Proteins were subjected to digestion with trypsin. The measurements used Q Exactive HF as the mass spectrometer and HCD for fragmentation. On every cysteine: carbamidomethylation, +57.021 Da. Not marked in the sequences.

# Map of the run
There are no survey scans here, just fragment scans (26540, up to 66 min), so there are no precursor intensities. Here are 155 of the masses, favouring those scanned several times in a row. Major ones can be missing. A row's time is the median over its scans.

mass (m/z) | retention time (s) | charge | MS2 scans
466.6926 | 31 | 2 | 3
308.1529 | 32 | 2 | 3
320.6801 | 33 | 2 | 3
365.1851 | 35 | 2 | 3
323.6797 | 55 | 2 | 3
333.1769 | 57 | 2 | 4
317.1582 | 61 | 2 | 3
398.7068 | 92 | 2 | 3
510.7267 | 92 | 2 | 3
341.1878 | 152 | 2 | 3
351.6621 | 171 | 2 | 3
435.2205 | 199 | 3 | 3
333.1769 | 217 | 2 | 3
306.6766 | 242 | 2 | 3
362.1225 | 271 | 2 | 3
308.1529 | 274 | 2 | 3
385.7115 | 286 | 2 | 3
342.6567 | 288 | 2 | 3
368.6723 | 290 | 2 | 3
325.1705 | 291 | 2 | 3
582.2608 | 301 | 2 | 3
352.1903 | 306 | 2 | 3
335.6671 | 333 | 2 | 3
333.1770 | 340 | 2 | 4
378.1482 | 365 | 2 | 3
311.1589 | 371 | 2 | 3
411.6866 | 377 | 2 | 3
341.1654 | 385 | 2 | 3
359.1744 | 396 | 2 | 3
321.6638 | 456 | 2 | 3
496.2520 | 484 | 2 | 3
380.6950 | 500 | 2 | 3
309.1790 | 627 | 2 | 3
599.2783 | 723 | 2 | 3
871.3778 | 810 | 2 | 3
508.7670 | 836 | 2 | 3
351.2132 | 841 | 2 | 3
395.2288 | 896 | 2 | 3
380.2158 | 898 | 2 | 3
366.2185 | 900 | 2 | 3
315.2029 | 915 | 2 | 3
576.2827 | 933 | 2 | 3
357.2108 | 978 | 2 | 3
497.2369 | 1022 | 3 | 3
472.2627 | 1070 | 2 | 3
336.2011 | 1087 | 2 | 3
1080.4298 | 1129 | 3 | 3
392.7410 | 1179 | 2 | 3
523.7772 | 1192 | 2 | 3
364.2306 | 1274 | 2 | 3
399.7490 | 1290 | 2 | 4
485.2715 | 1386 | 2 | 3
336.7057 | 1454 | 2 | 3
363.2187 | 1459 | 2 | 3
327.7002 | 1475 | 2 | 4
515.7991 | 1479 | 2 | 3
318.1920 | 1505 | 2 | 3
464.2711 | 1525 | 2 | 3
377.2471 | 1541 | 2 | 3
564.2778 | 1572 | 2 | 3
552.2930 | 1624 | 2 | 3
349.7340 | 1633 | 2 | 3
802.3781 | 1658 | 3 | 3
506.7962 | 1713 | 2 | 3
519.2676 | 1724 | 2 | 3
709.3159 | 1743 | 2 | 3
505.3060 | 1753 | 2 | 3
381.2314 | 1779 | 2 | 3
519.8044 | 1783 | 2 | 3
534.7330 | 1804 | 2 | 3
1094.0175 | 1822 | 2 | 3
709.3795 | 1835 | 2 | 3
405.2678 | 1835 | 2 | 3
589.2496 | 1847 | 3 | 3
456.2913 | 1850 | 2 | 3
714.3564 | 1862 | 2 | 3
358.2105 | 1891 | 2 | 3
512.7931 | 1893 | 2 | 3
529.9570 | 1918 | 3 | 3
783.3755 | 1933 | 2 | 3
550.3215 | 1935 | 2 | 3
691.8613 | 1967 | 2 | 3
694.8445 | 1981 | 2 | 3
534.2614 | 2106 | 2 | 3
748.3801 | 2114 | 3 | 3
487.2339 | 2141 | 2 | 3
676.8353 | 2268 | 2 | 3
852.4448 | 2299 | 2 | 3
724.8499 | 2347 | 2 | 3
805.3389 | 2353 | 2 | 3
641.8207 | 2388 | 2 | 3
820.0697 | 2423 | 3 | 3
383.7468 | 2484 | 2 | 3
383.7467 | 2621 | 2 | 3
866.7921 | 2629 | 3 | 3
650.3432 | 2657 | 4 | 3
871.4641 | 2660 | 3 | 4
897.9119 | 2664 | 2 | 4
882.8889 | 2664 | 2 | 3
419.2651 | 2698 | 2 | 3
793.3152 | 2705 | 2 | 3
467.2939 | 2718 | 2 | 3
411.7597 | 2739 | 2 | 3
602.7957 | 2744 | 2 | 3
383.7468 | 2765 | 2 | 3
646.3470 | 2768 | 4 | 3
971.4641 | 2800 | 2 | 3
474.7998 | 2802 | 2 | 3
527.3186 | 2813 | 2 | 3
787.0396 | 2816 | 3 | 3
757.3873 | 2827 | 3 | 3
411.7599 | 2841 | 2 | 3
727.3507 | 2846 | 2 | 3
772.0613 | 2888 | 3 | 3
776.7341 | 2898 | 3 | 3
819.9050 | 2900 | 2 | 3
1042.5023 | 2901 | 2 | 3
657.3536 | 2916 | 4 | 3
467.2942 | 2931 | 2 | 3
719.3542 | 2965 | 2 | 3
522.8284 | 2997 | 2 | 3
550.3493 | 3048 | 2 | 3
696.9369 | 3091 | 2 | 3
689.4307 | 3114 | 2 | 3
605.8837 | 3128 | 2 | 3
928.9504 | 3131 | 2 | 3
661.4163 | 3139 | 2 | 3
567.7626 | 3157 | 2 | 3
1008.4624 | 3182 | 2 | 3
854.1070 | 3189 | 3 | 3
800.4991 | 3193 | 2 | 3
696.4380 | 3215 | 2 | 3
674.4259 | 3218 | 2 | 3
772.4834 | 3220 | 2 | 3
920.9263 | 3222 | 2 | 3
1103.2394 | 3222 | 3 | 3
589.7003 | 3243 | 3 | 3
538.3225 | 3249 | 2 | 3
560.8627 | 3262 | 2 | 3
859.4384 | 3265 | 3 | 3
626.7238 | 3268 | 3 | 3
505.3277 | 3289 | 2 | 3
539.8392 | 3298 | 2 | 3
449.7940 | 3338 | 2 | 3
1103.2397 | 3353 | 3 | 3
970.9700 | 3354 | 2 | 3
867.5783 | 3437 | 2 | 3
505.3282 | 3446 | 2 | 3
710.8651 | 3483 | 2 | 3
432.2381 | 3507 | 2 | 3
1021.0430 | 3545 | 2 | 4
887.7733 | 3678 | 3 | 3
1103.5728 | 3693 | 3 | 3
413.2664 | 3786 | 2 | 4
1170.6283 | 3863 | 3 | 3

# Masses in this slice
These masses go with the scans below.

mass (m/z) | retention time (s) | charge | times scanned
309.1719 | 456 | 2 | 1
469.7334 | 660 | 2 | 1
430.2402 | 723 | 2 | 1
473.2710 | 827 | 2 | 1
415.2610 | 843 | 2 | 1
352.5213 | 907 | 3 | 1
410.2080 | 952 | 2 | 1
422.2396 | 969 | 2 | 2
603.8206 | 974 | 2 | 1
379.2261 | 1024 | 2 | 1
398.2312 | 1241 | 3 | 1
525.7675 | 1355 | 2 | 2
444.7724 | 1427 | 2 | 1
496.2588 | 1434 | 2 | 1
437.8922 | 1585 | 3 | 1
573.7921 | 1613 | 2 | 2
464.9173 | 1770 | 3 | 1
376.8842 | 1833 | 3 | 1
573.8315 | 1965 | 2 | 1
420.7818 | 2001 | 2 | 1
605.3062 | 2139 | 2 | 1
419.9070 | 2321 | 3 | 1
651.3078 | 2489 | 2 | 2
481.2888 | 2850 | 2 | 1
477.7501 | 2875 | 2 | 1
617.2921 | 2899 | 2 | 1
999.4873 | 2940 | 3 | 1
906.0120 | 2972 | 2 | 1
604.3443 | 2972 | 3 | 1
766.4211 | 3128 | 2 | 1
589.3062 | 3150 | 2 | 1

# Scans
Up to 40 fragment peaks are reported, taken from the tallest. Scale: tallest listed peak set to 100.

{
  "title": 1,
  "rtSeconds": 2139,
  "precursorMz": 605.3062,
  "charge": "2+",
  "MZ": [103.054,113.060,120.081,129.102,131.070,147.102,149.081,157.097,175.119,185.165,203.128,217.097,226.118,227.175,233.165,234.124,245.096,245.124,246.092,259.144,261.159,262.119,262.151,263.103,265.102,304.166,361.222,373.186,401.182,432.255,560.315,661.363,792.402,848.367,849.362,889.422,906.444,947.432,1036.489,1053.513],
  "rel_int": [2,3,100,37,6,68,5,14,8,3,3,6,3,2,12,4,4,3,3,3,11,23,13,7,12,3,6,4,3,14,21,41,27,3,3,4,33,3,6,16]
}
Annotation: 175.119: y1 +R, 262.151: y2 +S, 361.222: y3 +V, 432.255: y4 +A, 560.315: y5 +Q, 661.363: y6 +T, 792.402: y7 +M, 906.444: y8 +N, 1053.513: y9 +F, 157.097: b2 +GV, 304.166: b3 +F, 245.124: y2-NH3, 889.422: y8-NH3, 1036.489: y9-NH3, 401.182: b4-NH3, 129.102: a2, 234.124: FN-CO internal, 246.092: NM internal, 262.119: FN internal, 120.081: imm. F
Match: GVFNMTQAVSR (99%)

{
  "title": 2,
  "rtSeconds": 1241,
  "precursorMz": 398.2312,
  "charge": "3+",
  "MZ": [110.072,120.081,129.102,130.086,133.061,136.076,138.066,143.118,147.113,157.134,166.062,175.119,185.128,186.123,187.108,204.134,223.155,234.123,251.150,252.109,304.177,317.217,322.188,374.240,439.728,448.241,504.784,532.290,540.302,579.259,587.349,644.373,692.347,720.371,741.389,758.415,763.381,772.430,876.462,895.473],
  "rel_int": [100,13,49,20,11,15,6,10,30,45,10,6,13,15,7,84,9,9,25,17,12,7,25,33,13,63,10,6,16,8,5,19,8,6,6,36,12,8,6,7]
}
Annotation: 147.113: y1 +K, 204.134: y2 +G, 317.217: y3 +I, 374.240: y4 +G, 587.349: y7 +GGV, 644.373: y8 +G, 758.415: y9 +N, 895.473: y10 +H, 448.241: y10^2+, 504.784: y11^2+ +L, 540.302: y12^2+ +A, 185.128: b2 +IA, 876.462: b10, 129.102: y1-H2O, 130.086: y1-NH3, 186.123: y2-H2O, 187.108: y2-NH3, 741.389: y9-NH3, 439.728: y10-NH3^2+, 532.290: b5-NH3, 157.134: a2, 223.155: LH-CO internal, 251.150: LH internal, 252.109: HN internal, 322.188: ALH internal, 110.072: imm. H
Match: IALHNGGGVGIGK (99%)

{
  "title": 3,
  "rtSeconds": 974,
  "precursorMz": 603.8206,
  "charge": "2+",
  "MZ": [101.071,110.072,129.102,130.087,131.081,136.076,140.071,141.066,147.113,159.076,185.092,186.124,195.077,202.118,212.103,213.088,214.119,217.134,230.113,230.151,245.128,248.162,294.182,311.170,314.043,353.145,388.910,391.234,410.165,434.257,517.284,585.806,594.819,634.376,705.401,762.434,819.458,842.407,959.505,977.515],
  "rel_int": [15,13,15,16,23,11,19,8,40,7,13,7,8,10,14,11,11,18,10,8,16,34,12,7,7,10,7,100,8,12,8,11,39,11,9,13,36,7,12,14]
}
Annotation: 147.113: y1 +K, 248.162: y2 +T, 434.257: y4 +SV, 634.376: y6 +SL, 705.401: y7 +A, 762.434: y8 +G, 819.458: y9 +G, 977.515: y11 +GT, 230.113: b2 +QT, 129.102: y1-H2O, 130.087: y1-NH3, 230.151: y2-H2O, 959.505: y11-H2O, 212.103: b2-H2O, 213.088: b2-NH3, 842.407: b10-H2O, 101.071: a1, 202.118: a2, 594.819: p-H2O^2+, 131.081: TG-CO internal, 141.066: TG-H2O internal, 159.076: TG internal
Match: QTGTGGASLSVTK (99%)

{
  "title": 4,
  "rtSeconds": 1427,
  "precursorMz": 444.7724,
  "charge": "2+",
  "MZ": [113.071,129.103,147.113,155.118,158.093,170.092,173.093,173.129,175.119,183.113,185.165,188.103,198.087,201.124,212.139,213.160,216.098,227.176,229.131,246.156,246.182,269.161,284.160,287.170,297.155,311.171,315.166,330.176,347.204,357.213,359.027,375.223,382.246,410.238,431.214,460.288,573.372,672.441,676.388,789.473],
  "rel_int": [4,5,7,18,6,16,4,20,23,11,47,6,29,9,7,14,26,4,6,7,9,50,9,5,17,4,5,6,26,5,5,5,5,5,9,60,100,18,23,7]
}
Annotation: 147.113: y1 +K, 246.182: y2 +V, 375.223: y3 +E, 676.388: y6 +STI, 789.473: y7 +L, 213.160: b2 +VL, 129.103: y1-H2O, 357.213: y3-H2O, 185.165: a2
Match: VLSTIEVK (90%)
Looks chimeric with: GGTVLLTAR [z=2] - 175.119: y1, 216.098: b3, 246.156: y2, 315.166: b4, 347.204: y3, 460.288: y4, 573.372: y5, 672.441: y6

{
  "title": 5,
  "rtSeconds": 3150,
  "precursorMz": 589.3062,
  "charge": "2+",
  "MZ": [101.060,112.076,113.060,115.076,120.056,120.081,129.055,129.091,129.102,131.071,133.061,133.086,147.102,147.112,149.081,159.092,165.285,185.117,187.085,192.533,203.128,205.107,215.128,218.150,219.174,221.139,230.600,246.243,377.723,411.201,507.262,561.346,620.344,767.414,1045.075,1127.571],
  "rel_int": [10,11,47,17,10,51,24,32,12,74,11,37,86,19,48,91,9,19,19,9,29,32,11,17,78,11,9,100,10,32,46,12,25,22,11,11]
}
Annotation: 147.112: y1 +K, 218.150: y2 +A, 507.262: y5 +SAM, 620.344: y6 +I, 767.414: y7 +F, 411.201: b3 +[Gln->pyro-Glu]-QLW, 129.102: y1-H2O, 120.081: imm. F, 159.092: imm. W
Match: [Gln->pyro-Glu]-QLWFISAMAK (99%)

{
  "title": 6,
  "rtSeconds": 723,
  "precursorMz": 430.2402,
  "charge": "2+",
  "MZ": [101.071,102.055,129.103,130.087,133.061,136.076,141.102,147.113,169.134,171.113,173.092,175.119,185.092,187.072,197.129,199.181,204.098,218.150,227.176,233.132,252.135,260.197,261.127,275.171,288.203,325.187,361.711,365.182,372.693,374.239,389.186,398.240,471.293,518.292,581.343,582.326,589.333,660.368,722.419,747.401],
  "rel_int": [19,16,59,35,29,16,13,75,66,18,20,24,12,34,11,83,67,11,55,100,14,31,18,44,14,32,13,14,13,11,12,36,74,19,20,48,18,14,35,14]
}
Annotation: 147.113: y1 +K, 218.150: y2 +A, 275.171: y3 +G, 374.239: y4 +V, 471.293: y5 +P, 261.127: b2 +M[Oxidation]I, 389.186: b3 +Q, 129.103: y1-H2O, 130.087: y1-NH3, 582.326: y6-NH3, 197.129: b2-CH4SO, 325.187: b3-CH4SO, 233.132: a2, 398.240: p-CH4SO^2+, 101.071: imm. Q
Match: M[Oxidation]IQPVGAK (99%)

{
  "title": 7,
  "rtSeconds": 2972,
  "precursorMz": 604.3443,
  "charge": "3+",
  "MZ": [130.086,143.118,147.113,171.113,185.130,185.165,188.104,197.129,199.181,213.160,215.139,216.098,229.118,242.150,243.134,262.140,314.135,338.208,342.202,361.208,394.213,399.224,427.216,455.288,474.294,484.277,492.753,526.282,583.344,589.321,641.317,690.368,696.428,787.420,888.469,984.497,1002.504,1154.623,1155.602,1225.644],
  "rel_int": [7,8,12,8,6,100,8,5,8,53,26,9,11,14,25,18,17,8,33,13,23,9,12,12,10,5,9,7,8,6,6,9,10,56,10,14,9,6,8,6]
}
Annotation: 147.113: y1 +K, 262.140: y2 +D, 361.208: y3 +V, 474.294: y4 +I, 589.321: y5 +D, 690.368: y6 +T, 787.420: y7 +P, 394.213: y7^2+, 888.469: y8 +T, 1002.504: y9 +N, 213.160: b2 +LV, 342.202: b3 +E, 455.288: b4 +I, 696.428: b7 +IAG, 130.086: y1-NH3, 984.497: y9-H2O, 492.753: y9-H2O^2+, 1225.644: y12-H2O, 185.165: a2, 143.118: GL-CO internal, 171.113: GL internal, 185.130: IA internal, 188.104: NT-CO internal, 215.139: EI-CO internal, 216.098: NT internal, 229.118: VE internal, 242.150: IAG internal, 243.134: EI internal, 314.135: PTD internal, 427.216: PTDI internal, 641.317: PTDIVD internal
Match: LVEIIAGLNTPTDIVDK (99%)

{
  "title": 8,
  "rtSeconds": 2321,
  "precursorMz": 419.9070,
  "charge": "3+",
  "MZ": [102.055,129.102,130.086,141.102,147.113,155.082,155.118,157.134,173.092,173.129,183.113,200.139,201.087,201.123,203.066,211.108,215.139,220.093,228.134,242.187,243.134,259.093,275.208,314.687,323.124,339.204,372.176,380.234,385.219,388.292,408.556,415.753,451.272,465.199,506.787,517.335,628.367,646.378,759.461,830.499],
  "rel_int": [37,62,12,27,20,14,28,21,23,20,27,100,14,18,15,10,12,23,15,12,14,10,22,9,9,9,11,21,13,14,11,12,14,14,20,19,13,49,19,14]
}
Annotation: 147.113: y1 +K, 275.208: y2 +K, 388.292: y3 +L, 517.335: y4 +E, 646.378: y5 +E, 759.461: y6 +I, 380.234: y6^2+, 830.499: y7 +A, 415.753: y7^2+, 451.272: y8^2+ +A, 228.134: b2 +NI, 129.102: y1-H2O, 130.086: y1-NH3, 628.367: y5-H2O, 314.687: y5-H2O^2+, 506.787: y9-H2O^2+, 211.108: b2-NH3, 200.139: a2, 173.092: EA-CO internal, 201.087: EA internal, 215.139: IE-CO internal, 242.187: LK internal, 243.134: IE internal, 259.093: EE internal, 372.176: IEE internal, 102.055: imm. E
Match: NIEAAIEELKK (99%)

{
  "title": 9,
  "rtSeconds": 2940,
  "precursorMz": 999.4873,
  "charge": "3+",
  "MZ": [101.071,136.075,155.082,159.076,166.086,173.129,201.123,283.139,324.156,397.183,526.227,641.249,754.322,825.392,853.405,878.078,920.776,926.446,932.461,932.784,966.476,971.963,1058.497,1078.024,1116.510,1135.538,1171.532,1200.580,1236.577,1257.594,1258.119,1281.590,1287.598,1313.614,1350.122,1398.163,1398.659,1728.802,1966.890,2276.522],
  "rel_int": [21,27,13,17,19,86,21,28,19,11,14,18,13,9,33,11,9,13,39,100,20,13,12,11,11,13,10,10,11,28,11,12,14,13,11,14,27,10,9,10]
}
Annotation: 166.086: y1 +F, 324.156: y3 +TG, 1281.590: y11, 1728.802: y15, 971.963: y17^2+ +LT, 1257.594: y22^2+, 1350.122: y24^2+ +GQ, 1398.659: y25^2+ +P, 201.123: b2 +SL, 173.129: a2, 283.139: PGQ internal, 101.071: imm. Q, 136.075: imm. Y
Match: SLPGQN[Deamidated]EDLVLTGYQVDKNKDDELTGF (60%); alternatively SLPGQNEDLVLTGYQVDKNKDDELTGF as its M+1 isotope (5%)

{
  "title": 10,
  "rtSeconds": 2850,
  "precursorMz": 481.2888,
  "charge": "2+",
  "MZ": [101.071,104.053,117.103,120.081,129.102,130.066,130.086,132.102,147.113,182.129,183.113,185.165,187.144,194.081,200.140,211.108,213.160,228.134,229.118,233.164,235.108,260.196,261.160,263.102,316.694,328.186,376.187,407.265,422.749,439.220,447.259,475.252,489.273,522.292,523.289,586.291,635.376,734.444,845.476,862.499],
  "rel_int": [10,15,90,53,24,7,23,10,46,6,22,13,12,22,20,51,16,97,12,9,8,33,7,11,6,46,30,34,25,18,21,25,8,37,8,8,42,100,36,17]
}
Annotation: 147.113: y1 +K, 260.196: y2 +I, 407.265: y3 +F, 522.292: y4 +D, 635.376: y5 +L, 734.444: y6 +V, 862.499: y7 +Q, 228.134: b2 +VQ, 129.102: y1-H2O, 130.086: y1-NH3, 845.476: y7-NH3, 422.749: y7-H2O^2+, 211.108: b2-NH3, 200.140: a2, 185.165: VL-CO internal, 213.160: VL internal, 229.118: LD internal, 233.164: FI-CO internal, 235.108: DF-CO internal, 261.160: FI internal, 263.102: DF internal, 328.186: VLD internal, 376.187: LDF internal, 475.252: VLDF internal, 489.273: LDFI internal, 101.071: imm. Q, 120.081: imm. F
Match: VQVLDFIK (99%)

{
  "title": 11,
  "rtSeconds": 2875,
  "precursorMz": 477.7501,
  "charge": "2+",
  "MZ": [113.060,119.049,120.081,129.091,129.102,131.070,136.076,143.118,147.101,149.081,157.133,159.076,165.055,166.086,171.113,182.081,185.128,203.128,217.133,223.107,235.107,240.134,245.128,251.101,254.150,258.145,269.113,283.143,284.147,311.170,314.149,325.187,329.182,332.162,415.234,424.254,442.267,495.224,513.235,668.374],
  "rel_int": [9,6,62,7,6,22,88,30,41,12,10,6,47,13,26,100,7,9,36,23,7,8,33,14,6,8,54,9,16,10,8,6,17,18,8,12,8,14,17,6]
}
Annotation: 182.081: y1 +Y, 269.113: y2 +S, 513.235: y4 +PF, 171.113: b2 +VA, 442.267: b5 +IGT, 251.101: y2-H2O, 495.224: y4-H2O, 424.254: b5-H2O, 668.374: b7-H2O, 143.118: a2, 157.133: AI-CO internal, 159.076: GT internal, 185.128: AI internal, 217.133: PF-CO internal, 235.107: FS internal, 245.128: PF internal, 314.149: PFS-H2O internal, 332.162: PFS internal, 120.081: imm. F, 136.076: imm. Y
Match: VAIGTPFSY (98%)

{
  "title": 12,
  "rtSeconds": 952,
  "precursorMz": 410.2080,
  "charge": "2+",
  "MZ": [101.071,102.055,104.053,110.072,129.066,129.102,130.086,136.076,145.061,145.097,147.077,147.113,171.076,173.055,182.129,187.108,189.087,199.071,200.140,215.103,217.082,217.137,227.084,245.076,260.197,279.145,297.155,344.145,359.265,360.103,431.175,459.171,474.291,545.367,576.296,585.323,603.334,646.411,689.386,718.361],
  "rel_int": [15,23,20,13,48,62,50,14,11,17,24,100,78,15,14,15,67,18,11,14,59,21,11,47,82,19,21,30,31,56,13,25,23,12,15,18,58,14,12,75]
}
Annotation: 147.113: y1 +K, 260.197: y2 +L, 359.265: y3 +V, 474.291: y4 +D, 603.334: y5 +E, 718.361: y6 +D, 217.082: b2 +TD, 129.102: y1-H2O, 130.086: y1-NH3, 585.323: y5-H2O, 199.071: b2-H2O, 189.087: a2, 187.108: DV-CO internal, 215.103: DV internal, 245.076: DE internal, 344.145: EDV internal, 360.103: DED internal, 459.171: DEDV internal, 102.055: imm. E
Match: TDEDVLK (99%)

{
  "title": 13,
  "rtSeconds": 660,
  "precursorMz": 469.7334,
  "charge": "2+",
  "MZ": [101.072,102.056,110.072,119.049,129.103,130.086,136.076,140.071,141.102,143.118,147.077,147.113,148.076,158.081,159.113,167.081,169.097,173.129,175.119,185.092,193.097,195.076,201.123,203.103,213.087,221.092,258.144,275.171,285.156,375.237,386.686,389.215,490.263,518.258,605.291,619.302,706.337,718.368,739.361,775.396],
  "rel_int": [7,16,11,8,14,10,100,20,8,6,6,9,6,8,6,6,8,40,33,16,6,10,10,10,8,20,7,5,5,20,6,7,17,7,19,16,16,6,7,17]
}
Annotation: 147.113: y1 +K, 275.171: y2 +Q, 389.215: y3 +N, 518.258: y4 +E, 619.302: y5 +T, 718.368: y6 +V, 775.396: y7 +G, 221.092: b2 +YG, 129.103: y1-H2O, 130.086: y1-NH3, 258.144: y2-NH3, 193.097: a2, 101.072: imm. Q, 102.056: imm. E, 136.076: imm. Y
Match: YGVTENQK (99%)

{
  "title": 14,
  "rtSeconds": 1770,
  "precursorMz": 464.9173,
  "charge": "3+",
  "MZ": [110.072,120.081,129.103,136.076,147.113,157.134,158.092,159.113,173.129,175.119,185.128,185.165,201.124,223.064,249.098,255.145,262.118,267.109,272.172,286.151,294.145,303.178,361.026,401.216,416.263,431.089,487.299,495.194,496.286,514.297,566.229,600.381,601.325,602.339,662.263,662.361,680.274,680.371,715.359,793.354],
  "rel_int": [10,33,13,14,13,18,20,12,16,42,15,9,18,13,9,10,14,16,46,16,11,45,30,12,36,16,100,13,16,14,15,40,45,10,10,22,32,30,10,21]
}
Annotation: 175.119: y1 +R, 303.178: y3 +GA, 416.263: y4 +L, 487.299: y5 +A, 600.381: y6 +L, 267.109: b2 +EH, 495.194: b4 +NN, 566.229: b5 +A, 680.274: b6 +N, 793.354: b7 +I, 158.092: y1-NH3, 286.151: y3-NH3, 249.098: b2-H2O, 662.263: b6-H2O, 157.134: LA-CO internal, 185.128: LA internal, 110.072: imm. H
Match: EHNNANILALGAR (99%)

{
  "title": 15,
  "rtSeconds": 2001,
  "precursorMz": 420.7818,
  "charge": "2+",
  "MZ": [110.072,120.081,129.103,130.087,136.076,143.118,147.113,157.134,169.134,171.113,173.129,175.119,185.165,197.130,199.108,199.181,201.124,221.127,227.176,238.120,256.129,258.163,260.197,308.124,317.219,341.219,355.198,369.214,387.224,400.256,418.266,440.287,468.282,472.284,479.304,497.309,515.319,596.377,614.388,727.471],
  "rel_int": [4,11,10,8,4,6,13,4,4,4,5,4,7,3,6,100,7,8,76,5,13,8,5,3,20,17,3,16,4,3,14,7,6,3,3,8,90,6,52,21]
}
Annotation: 147.113: y1 +K, 260.197: y2 +L, 317.219: y3 +G, 418.266: y4 +T, 515.319: y5 +P, 258.163: y5^2+, 614.388: y6 +V, 727.471: y7 +L, 227.176: b2 +IL, 129.103: y1-H2O, 130.087: y1-NH3, 400.256: y4-H2O, 201.124: y4-NH3^2+, 497.309: y5-H2O, 596.377: y6-H2O, 199.181: a2, 143.118: GL-CO internal, 169.134: VP-CO internal, 171.113: GL internal, 197.130: VP internal, 199.108: PT internal, 238.120: PTG-H2O internal, 256.129: PTG internal, 355.198: VPTG internal, 369.214: PTGL internal
Match: ILVPTGLK (99%)

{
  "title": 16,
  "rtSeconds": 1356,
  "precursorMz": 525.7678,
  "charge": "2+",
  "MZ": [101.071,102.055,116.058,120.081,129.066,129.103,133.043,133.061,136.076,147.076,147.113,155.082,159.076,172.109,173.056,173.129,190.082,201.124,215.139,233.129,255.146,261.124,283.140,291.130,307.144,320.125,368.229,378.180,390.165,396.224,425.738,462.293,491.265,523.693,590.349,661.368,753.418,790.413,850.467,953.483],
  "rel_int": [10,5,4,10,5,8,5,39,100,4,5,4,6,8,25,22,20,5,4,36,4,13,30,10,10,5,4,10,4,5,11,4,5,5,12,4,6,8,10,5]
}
Annotation: 147.113: y1 +K, 307.144: y2 +C, 378.180: y3 +A, 491.265: y4 +I, 661.368: y6 +AV, 790.413: y7 +E, 953.483: y8 +Y, 261.124: b2 +PY, 390.165: b3 +E, 129.103: y1-H2O, 233.129: a2, 102.055: imm. E, 133.043: imm. C(cam), 136.076: imm. Y
Match: PYEAVIACK (99%)

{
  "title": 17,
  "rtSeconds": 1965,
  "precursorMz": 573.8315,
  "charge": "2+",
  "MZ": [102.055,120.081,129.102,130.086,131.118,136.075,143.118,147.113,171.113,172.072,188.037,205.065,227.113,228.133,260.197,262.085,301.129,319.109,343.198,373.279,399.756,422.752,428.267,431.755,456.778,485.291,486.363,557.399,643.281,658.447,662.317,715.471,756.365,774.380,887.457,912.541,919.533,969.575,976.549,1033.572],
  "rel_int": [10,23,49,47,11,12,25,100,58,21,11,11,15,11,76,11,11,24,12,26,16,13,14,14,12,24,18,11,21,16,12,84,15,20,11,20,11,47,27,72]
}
Annotation: 147.113: y1 +K, 260.197: y2 +L, 373.279: y3 +I, 486.363: y4 +L, 557.399: y5 +A, 658.447: y6 +T, 715.471: y7 +G, 431.755: y8^2+ +M[Oxidation], 919.533: y9 +G, 976.549: y10 +G, 1033.572: y11 +G, 171.113: b2 +IG, 228.133: b3 +G, 774.380: b9, 887.457: b10 +I, 129.102: y1-H2O, 130.086: y1-NH3, 399.756: y8-CH4SO^2+, 422.752: y8-H2O^2+, 969.575: y11-CH4SO, 643.281: b8-H2O, 756.365: b9-H2O, 143.118: a2, 172.072: GGG internal, 205.065: GM[Oxidation] internal, 262.085: GGM[Oxidation] internal, 319.109: GGGM[Oxidation] internal, 343.198: GTAL internal
Match: IGGGM[Oxidation]GTALILK (99%)

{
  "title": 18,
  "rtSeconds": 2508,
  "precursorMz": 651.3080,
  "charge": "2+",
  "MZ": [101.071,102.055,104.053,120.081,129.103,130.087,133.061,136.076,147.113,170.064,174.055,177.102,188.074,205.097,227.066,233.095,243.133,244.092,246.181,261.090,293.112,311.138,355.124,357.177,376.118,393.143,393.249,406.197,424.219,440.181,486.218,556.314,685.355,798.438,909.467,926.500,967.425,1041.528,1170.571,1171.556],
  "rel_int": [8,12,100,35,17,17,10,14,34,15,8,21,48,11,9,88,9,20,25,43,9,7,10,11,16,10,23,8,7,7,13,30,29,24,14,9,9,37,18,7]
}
Annotation: 147.113: y1 +K, 246.181: y2 +V, 393.249: y3 +F, 556.314: y4 +Y, 685.355: y5 +E, 798.438: y6 +I, 926.500: y7 +Q, 1041.528: y8 +D, 1170.571: y9 +E, 261.090: b2 +ME, 376.118: b3 +D, 129.103: y1-H2O, 130.087: y1-NH3, 909.467: y7-NH3, 233.095: a2, 243.133: IE internal, 244.092: DQ internal, 293.112: EY internal, 311.138: YF internal, 357.177: DQI internal, 406.197: IEY internal, 440.181: EYF internal, 486.218: EDQI internal, 101.071: imm. Q, 102.055: imm. E, 104.053: imm. M, 120.081: imm. F, 136.076: imm. Y
Match: MEDQIEYFVK (99%)

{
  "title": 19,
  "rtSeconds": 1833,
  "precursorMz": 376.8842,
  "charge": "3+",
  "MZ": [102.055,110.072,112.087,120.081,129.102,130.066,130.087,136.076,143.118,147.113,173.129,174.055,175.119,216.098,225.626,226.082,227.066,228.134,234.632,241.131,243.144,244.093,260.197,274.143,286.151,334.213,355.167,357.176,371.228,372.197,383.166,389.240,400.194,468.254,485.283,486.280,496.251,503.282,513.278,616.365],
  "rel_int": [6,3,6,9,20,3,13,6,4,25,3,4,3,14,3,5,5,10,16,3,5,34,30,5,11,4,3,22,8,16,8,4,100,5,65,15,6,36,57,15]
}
Annotation: 147.113: y1 +K, 260.197: y2 +L, 389.240: y3 +E, 503.282: y4 +N, 616.365: y5 +L, 286.151: b2 +RE, 400.194: b3 +N, 513.278: b4 +I, 129.102: y1-H2O, 130.087: y1-NH3, 371.228: y3-H2O, 383.166: b3-NH3, 496.251: b4-NH3, 372.197: a3, 485.283: a4, 216.098: EN-CO internal, 226.082: EN-H2O internal, 228.134: NI internal, 244.093: EN internal, 357.176: ENI internal, 102.055: imm. E, 112.087: imm. R-NH3
Match: RENILNELK (99%)

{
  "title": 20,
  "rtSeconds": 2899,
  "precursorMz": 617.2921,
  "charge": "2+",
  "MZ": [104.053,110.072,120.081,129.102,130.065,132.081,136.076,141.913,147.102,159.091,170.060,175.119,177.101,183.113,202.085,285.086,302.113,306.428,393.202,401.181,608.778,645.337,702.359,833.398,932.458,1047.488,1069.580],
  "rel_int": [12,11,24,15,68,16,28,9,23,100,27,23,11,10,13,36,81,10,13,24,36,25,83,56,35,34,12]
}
Annotation: 175.119: y1 +R, 645.337: y5, 702.359: y6 +G, 833.398: y7 +M, 932.458: y8 +V, 1047.488: y9 +D, 302.113: b2 +WD, 401.181: b3 +V, 608.778: p-NH3^2+, 104.053: imm. M, 159.091: imm. W
Match: WDVMGPEMLR (99%)

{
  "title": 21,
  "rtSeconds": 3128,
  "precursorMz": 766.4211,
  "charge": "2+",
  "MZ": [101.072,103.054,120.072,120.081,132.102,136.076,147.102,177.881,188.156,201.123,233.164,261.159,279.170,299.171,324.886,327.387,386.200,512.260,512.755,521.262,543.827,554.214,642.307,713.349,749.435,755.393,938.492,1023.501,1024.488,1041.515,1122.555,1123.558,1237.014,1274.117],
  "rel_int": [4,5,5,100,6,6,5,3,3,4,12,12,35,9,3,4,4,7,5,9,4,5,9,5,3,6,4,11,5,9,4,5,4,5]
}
Annotation: 132.102: y1 +L, 279.170: y2 +F, 299.171: b3 +LGQ, 642.307: b6 +VED, 755.393: b7 +I, 1041.515: b10 +ANT, 261.159: y2-H2O, 1023.501: b10-H2O, 1024.488: b10-NH3, 1123.558: b11-NH3, 201.123: TV internal, 386.200: ANTV internal, 101.072: imm. Q, 120.081: imm. F
Match: LGQVEDIANTVLFL (90%)

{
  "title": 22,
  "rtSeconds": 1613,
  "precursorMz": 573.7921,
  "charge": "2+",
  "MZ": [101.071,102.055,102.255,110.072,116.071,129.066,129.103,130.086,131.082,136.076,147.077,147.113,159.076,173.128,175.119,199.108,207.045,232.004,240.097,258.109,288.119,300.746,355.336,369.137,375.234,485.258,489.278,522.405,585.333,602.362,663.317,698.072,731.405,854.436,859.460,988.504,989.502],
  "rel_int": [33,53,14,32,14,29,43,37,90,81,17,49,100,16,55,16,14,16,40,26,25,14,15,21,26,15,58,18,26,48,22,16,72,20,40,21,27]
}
Annotation: 175.119: y1 +R, 375.234: y3 +SL, 489.278: y4 +N, 602.362: y5 +I, 731.405: y6 +E, 859.460: y7 +Q, 988.504: y8 +E, 159.076: b2 +SA, 288.119: b3 +E, 585.333: y5-NH3, 131.082: a2, 240.097: EQ-H2O internal, 258.109: EQ internal, 101.071: imm. Q, 102.055: imm. E
Match: SAEQEINSLR (99%)

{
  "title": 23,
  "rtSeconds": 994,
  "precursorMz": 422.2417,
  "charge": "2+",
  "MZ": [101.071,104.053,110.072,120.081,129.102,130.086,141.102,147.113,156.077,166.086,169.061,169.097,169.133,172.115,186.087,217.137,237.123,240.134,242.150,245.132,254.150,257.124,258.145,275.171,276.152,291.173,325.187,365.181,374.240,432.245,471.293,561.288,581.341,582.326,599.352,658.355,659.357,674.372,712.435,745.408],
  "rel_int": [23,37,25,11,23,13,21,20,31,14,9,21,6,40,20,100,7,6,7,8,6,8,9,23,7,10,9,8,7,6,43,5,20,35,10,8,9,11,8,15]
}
Against scan 6, the neutral mass is about 16.00 Da lighter. Recurring here: scan 6's y1, y3, y4 and y5. Shifted by that mass: scan 6's b2 to 245.132.
Annotation: 147.113: y1 +K, 275.171: y3 +GA, 374.240: y4 +V, 471.293: y5 +P, 599.352: y6 +Q, 712.435: y7 +I, 245.132: b2 +MI, 129.102: y1-H2O, 130.086: y1-NH3, 258.145: y3-NH3, 582.326: y6-NH3, 217.137: a2, 242.150: IQ internal, 254.150: PVG internal, 325.187: QPV internal, 101.071: imm. Q, 104.053: imm. M
Match: MIQPVGAK (99%)

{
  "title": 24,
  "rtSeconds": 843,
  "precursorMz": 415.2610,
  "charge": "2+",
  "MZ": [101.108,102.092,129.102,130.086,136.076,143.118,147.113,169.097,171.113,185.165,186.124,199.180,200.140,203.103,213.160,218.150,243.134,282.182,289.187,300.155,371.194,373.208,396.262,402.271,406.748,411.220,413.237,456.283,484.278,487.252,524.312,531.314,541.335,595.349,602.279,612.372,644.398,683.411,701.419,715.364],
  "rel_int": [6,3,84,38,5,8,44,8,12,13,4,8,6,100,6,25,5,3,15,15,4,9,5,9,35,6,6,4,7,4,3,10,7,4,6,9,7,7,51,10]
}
Annotation: 147.113: y1 +K, 218.150: y2 +A, 289.187: y3 +A, 402.271: y4 +L, 531.314: y5 +E, 644.398: y6 +I, 701.419: y7 +G, 186.124: b2 +KG, 541.335: b5 +IEL, 612.372: b6 +A, 683.411: b7 +A, 129.102: y1-H2O, 130.086: y1-NH3, 200.140: y2-H2O, 169.097: b2-NH3, 282.182: b3-NH3, 411.220: b4-NH3, 524.312: b5-NH3, 595.349: b6-NH3, 101.108: a1, 406.748: p-NH3^2+, 143.118: GI-CO internal, 171.113: GI internal, 243.134: IE internal, 300.155: GIE internal, 413.237: GIEL internal
Match: KGIELAAK (99%)

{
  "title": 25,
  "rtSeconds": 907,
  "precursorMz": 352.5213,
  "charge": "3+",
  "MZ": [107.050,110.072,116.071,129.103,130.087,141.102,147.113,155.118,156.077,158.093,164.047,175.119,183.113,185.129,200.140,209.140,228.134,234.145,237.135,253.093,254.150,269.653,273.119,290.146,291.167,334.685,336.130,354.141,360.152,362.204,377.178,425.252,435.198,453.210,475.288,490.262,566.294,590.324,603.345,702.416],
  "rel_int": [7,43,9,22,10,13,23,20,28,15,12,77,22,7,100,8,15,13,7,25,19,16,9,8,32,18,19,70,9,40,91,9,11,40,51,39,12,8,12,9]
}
Annotation: 175.119: y1 +R, 290.146: y2 +D, 377.178: y3 +S, 490.262: y4 +I, 603.345: y5 +I, 702.416: y6 +V, 354.141: b3 +TDH, 453.210: b4 +V, 566.294: b5 +I, 158.093: y1-NH3, 273.119: y2-NH3, 360.152: y3-NH3, 336.130: b3-H2O, 435.198: b4-H2O, 209.140: HV-CO internal, 237.135: HV internal, 253.093: DH internal, 110.072: imm. H
Match: TDHVIISDR (99%)

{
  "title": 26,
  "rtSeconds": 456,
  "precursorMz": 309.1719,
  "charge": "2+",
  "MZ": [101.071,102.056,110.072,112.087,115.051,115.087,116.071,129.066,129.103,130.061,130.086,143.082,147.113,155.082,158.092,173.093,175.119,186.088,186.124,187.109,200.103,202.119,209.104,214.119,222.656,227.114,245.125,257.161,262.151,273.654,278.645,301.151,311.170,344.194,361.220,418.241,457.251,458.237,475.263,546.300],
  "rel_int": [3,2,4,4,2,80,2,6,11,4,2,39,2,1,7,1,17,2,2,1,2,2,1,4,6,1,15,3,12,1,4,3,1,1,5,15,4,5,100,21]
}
Annotation: 175.119: y1 +R, 262.151: y2 +S, 361.220: y3 +V, 418.241: y4 +G, 475.263: y5 +G, 546.300: y6 +A, 273.654: y6^2+, 143.082: b2 +AA, 200.103: b3 +G, 158.092: y1-NH3, 245.125: y2-NH3, 344.194: y3-NH3, 457.251: y5-H2O, 458.237: y5-NH3, 115.087: a2, 101.071: AG-CO internal, 115.051: GG internal, 129.066: AG internal, 186.088: AGG internal, 187.109: VS internal, 214.119: GGV internal, 301.151: GGVS internal, 112.087: imm. R-NH3
Match: AAGGVSR (99%)

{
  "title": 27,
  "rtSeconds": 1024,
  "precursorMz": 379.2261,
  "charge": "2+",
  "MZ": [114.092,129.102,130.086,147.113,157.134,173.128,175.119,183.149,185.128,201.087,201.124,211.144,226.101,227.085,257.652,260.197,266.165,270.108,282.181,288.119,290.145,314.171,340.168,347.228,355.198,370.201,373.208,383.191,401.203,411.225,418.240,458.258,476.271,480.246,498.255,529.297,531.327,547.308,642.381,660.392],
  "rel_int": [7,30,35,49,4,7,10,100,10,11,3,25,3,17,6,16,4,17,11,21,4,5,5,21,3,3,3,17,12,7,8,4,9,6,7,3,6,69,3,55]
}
Annotation: 147.113: y1 +K, 260.197: y2 +I, 347.228: y3 +S, 476.271: y4 +E, 547.308: y5 +A, 660.392: y6 +L, 211.144: b2 +PL, 282.181: b3 +A, 411.225: b4 +E, 498.255: b5 +S, 129.102: y1-H2O, 130.086: y1-NH3, 458.258: y4-H2O, 529.297: y5-H2O, 642.381: y6-H2O, 480.246: b5-H2O, 183.149: a2, 157.134: LA-CO internal, 173.128: SI-CO internal, 185.128: LA internal, 201.087: AE internal, 201.124: SI internal, 270.108: AES-H2O internal, 288.119: AES internal, 314.171: LAE internal, 401.203: LAES internal
Match: PLAESIK (99%)

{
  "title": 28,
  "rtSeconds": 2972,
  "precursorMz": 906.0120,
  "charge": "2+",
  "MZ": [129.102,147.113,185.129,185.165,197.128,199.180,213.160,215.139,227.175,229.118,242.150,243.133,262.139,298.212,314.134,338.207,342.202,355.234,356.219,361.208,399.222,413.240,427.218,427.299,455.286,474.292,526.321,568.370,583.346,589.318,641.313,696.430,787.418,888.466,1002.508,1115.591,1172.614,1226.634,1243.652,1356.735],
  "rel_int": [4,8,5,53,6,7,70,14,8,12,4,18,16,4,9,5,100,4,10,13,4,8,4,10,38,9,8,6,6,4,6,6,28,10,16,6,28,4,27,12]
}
The same neutral mass as scan 7, in a different charge state and at about the same time. Recurring here: that scan's y1, y2, y3, y4, y5, y7, y8 and y9.
Annotation: 147.113: y1 +K, 262.139: y2 +D, 361.208: y3 +V, 474.292: y4 +I, 589.318: y5 +D, 787.418: y7 +PT, 888.466: y8 +T, 1002.508: y9 +N, 1115.591: y10 +L, 1172.614: y11 +G, 1243.652: y12 +A, 1356.735: y13 +I, 213.160: b2 +LV, 342.202: b3 +E, 455.286: b4 +I, 568.370: b5 +I, 696.430: b7 +AG, 129.102: y1-H2O, 1226.634: y12-NH3, 185.165: a2, 185.129: IA internal, 199.180: II-CO internal, 215.139: EI-CO internal, 227.175: II internal, 229.118: VE internal, 242.150: IAG internal, 243.133: EI internal, 298.212: IIA internal, 314.134: PTD internal, 338.207: EII-H2O internal, 355.234: IIAG internal, 356.219: EII internal, 427.218: PTDI internal, 641.313: PTDIVD internal
Match: LVEIIAGLNTPTDIVDK (99%)

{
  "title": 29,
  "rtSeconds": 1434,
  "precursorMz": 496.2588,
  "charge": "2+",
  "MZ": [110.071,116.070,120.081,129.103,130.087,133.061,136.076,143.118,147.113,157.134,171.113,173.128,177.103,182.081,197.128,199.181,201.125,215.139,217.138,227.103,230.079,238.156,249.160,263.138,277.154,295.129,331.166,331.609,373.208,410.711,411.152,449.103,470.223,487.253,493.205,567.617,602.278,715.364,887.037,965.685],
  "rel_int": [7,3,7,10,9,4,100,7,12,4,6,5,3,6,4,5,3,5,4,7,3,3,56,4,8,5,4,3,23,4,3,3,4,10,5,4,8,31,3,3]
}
Annotation: 147.113: y1 +K, 373.208: y3 +PE, 487.253: y4 +N, 602.278: y5 +D, 715.364: y6 +L, 277.154: b2 +YI, 129.103: y1-H2O, 130.087: y1-NH3, 470.223: y4-NH3, 249.160: a2, 227.103: PE internal, 230.079: DN internal, 136.076: imm. Y
Match: YILDNPEK (99%)

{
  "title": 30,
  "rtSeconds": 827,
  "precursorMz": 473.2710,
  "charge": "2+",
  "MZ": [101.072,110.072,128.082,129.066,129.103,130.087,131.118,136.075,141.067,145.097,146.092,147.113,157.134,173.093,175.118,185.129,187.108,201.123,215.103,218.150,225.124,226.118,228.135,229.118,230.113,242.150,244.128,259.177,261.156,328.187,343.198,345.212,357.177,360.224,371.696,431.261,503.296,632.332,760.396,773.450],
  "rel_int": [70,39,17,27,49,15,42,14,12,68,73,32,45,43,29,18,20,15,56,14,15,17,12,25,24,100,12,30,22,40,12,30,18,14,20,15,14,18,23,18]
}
Annotation: 147.113: y1 +K, 261.156: y2 +N, 360.224: y3 +V, 431.261: y4 +A, 773.450: y7 +TQL, 173.093: b2 +TA, 129.103: y1-H2O, 130.087: y1-NH3, 244.128: y2-NH3, 343.198: y3-NH3, 145.097: a2, 101.072: imm. Q
Match: TATQLAVNK (90%)

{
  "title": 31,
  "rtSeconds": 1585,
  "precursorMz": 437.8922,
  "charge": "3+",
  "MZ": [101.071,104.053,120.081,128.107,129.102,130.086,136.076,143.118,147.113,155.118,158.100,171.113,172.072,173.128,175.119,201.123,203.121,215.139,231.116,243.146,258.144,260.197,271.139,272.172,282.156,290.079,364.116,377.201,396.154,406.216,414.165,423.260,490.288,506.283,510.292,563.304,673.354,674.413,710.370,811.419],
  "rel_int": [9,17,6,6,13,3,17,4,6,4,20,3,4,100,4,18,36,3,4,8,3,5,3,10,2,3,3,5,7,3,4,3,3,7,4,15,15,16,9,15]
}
Annotation: 175.119: y1 +R, 272.172: y2 +P, 506.283: y4 +PH, 563.304: y5 +G, 282.156: y5^2+, 710.370: y6 +F, 811.419: y7 +T, 406.216: y7^2+, 231.116: b2 +MV, 203.121: a2, 172.072: GGG internal, 258.144: GVT internal, 271.139: VGGG internal, 104.053: imm. M, 120.081: imm. F
Match: MVGGGVTFGPHPR (99%)

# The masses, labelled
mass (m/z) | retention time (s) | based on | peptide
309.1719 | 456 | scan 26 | AAGGVSR
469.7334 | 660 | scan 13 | YGVTENQK
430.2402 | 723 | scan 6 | M[Oxidation]IQPVGAK
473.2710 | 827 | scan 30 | TATQLAVNK
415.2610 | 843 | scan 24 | KGIELAAK
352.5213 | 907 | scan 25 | TDHVIISDR
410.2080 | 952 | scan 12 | TDEDVLK
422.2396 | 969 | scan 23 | MIQPVGAK
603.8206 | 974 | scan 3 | QTGTGGASLSVTK
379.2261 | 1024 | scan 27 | PLAESIK
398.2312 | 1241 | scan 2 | IALHNGGGVGIGK
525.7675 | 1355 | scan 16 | PYEAVIACK
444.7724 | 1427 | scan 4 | VLSTIEVK
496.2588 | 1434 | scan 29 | YILDNPEK
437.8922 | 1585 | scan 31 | MVGGGVTFGPHPR
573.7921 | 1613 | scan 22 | SAEQEINSLR
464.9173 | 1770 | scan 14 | EHNNANILALGAR
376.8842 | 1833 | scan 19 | RENILNELK
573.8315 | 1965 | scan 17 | IGGGM[Oxidation]GTALILK
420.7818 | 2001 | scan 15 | ILVPTGLK
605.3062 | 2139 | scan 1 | GVFNMTQAVSR
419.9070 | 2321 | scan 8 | NIEAAIEELKK
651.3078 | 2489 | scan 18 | MEDQIEYFVK
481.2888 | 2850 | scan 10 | VQVLDFIK
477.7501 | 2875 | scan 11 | VAIGTPFSY
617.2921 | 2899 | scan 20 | WDVMGPEMLR
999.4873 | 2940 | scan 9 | SLPGQN[Deamidated]EDLVLTGYQVDKNKDDELTGF (uncertain)
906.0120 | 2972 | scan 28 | LVEIIAGLNTPTDIVDK
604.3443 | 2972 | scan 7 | LVEIIAGLNTPTDIVDK
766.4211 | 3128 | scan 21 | LGQVEDIANTVLFL
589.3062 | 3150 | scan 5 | [Gln->pyro-Glu]-QLWFISAMAK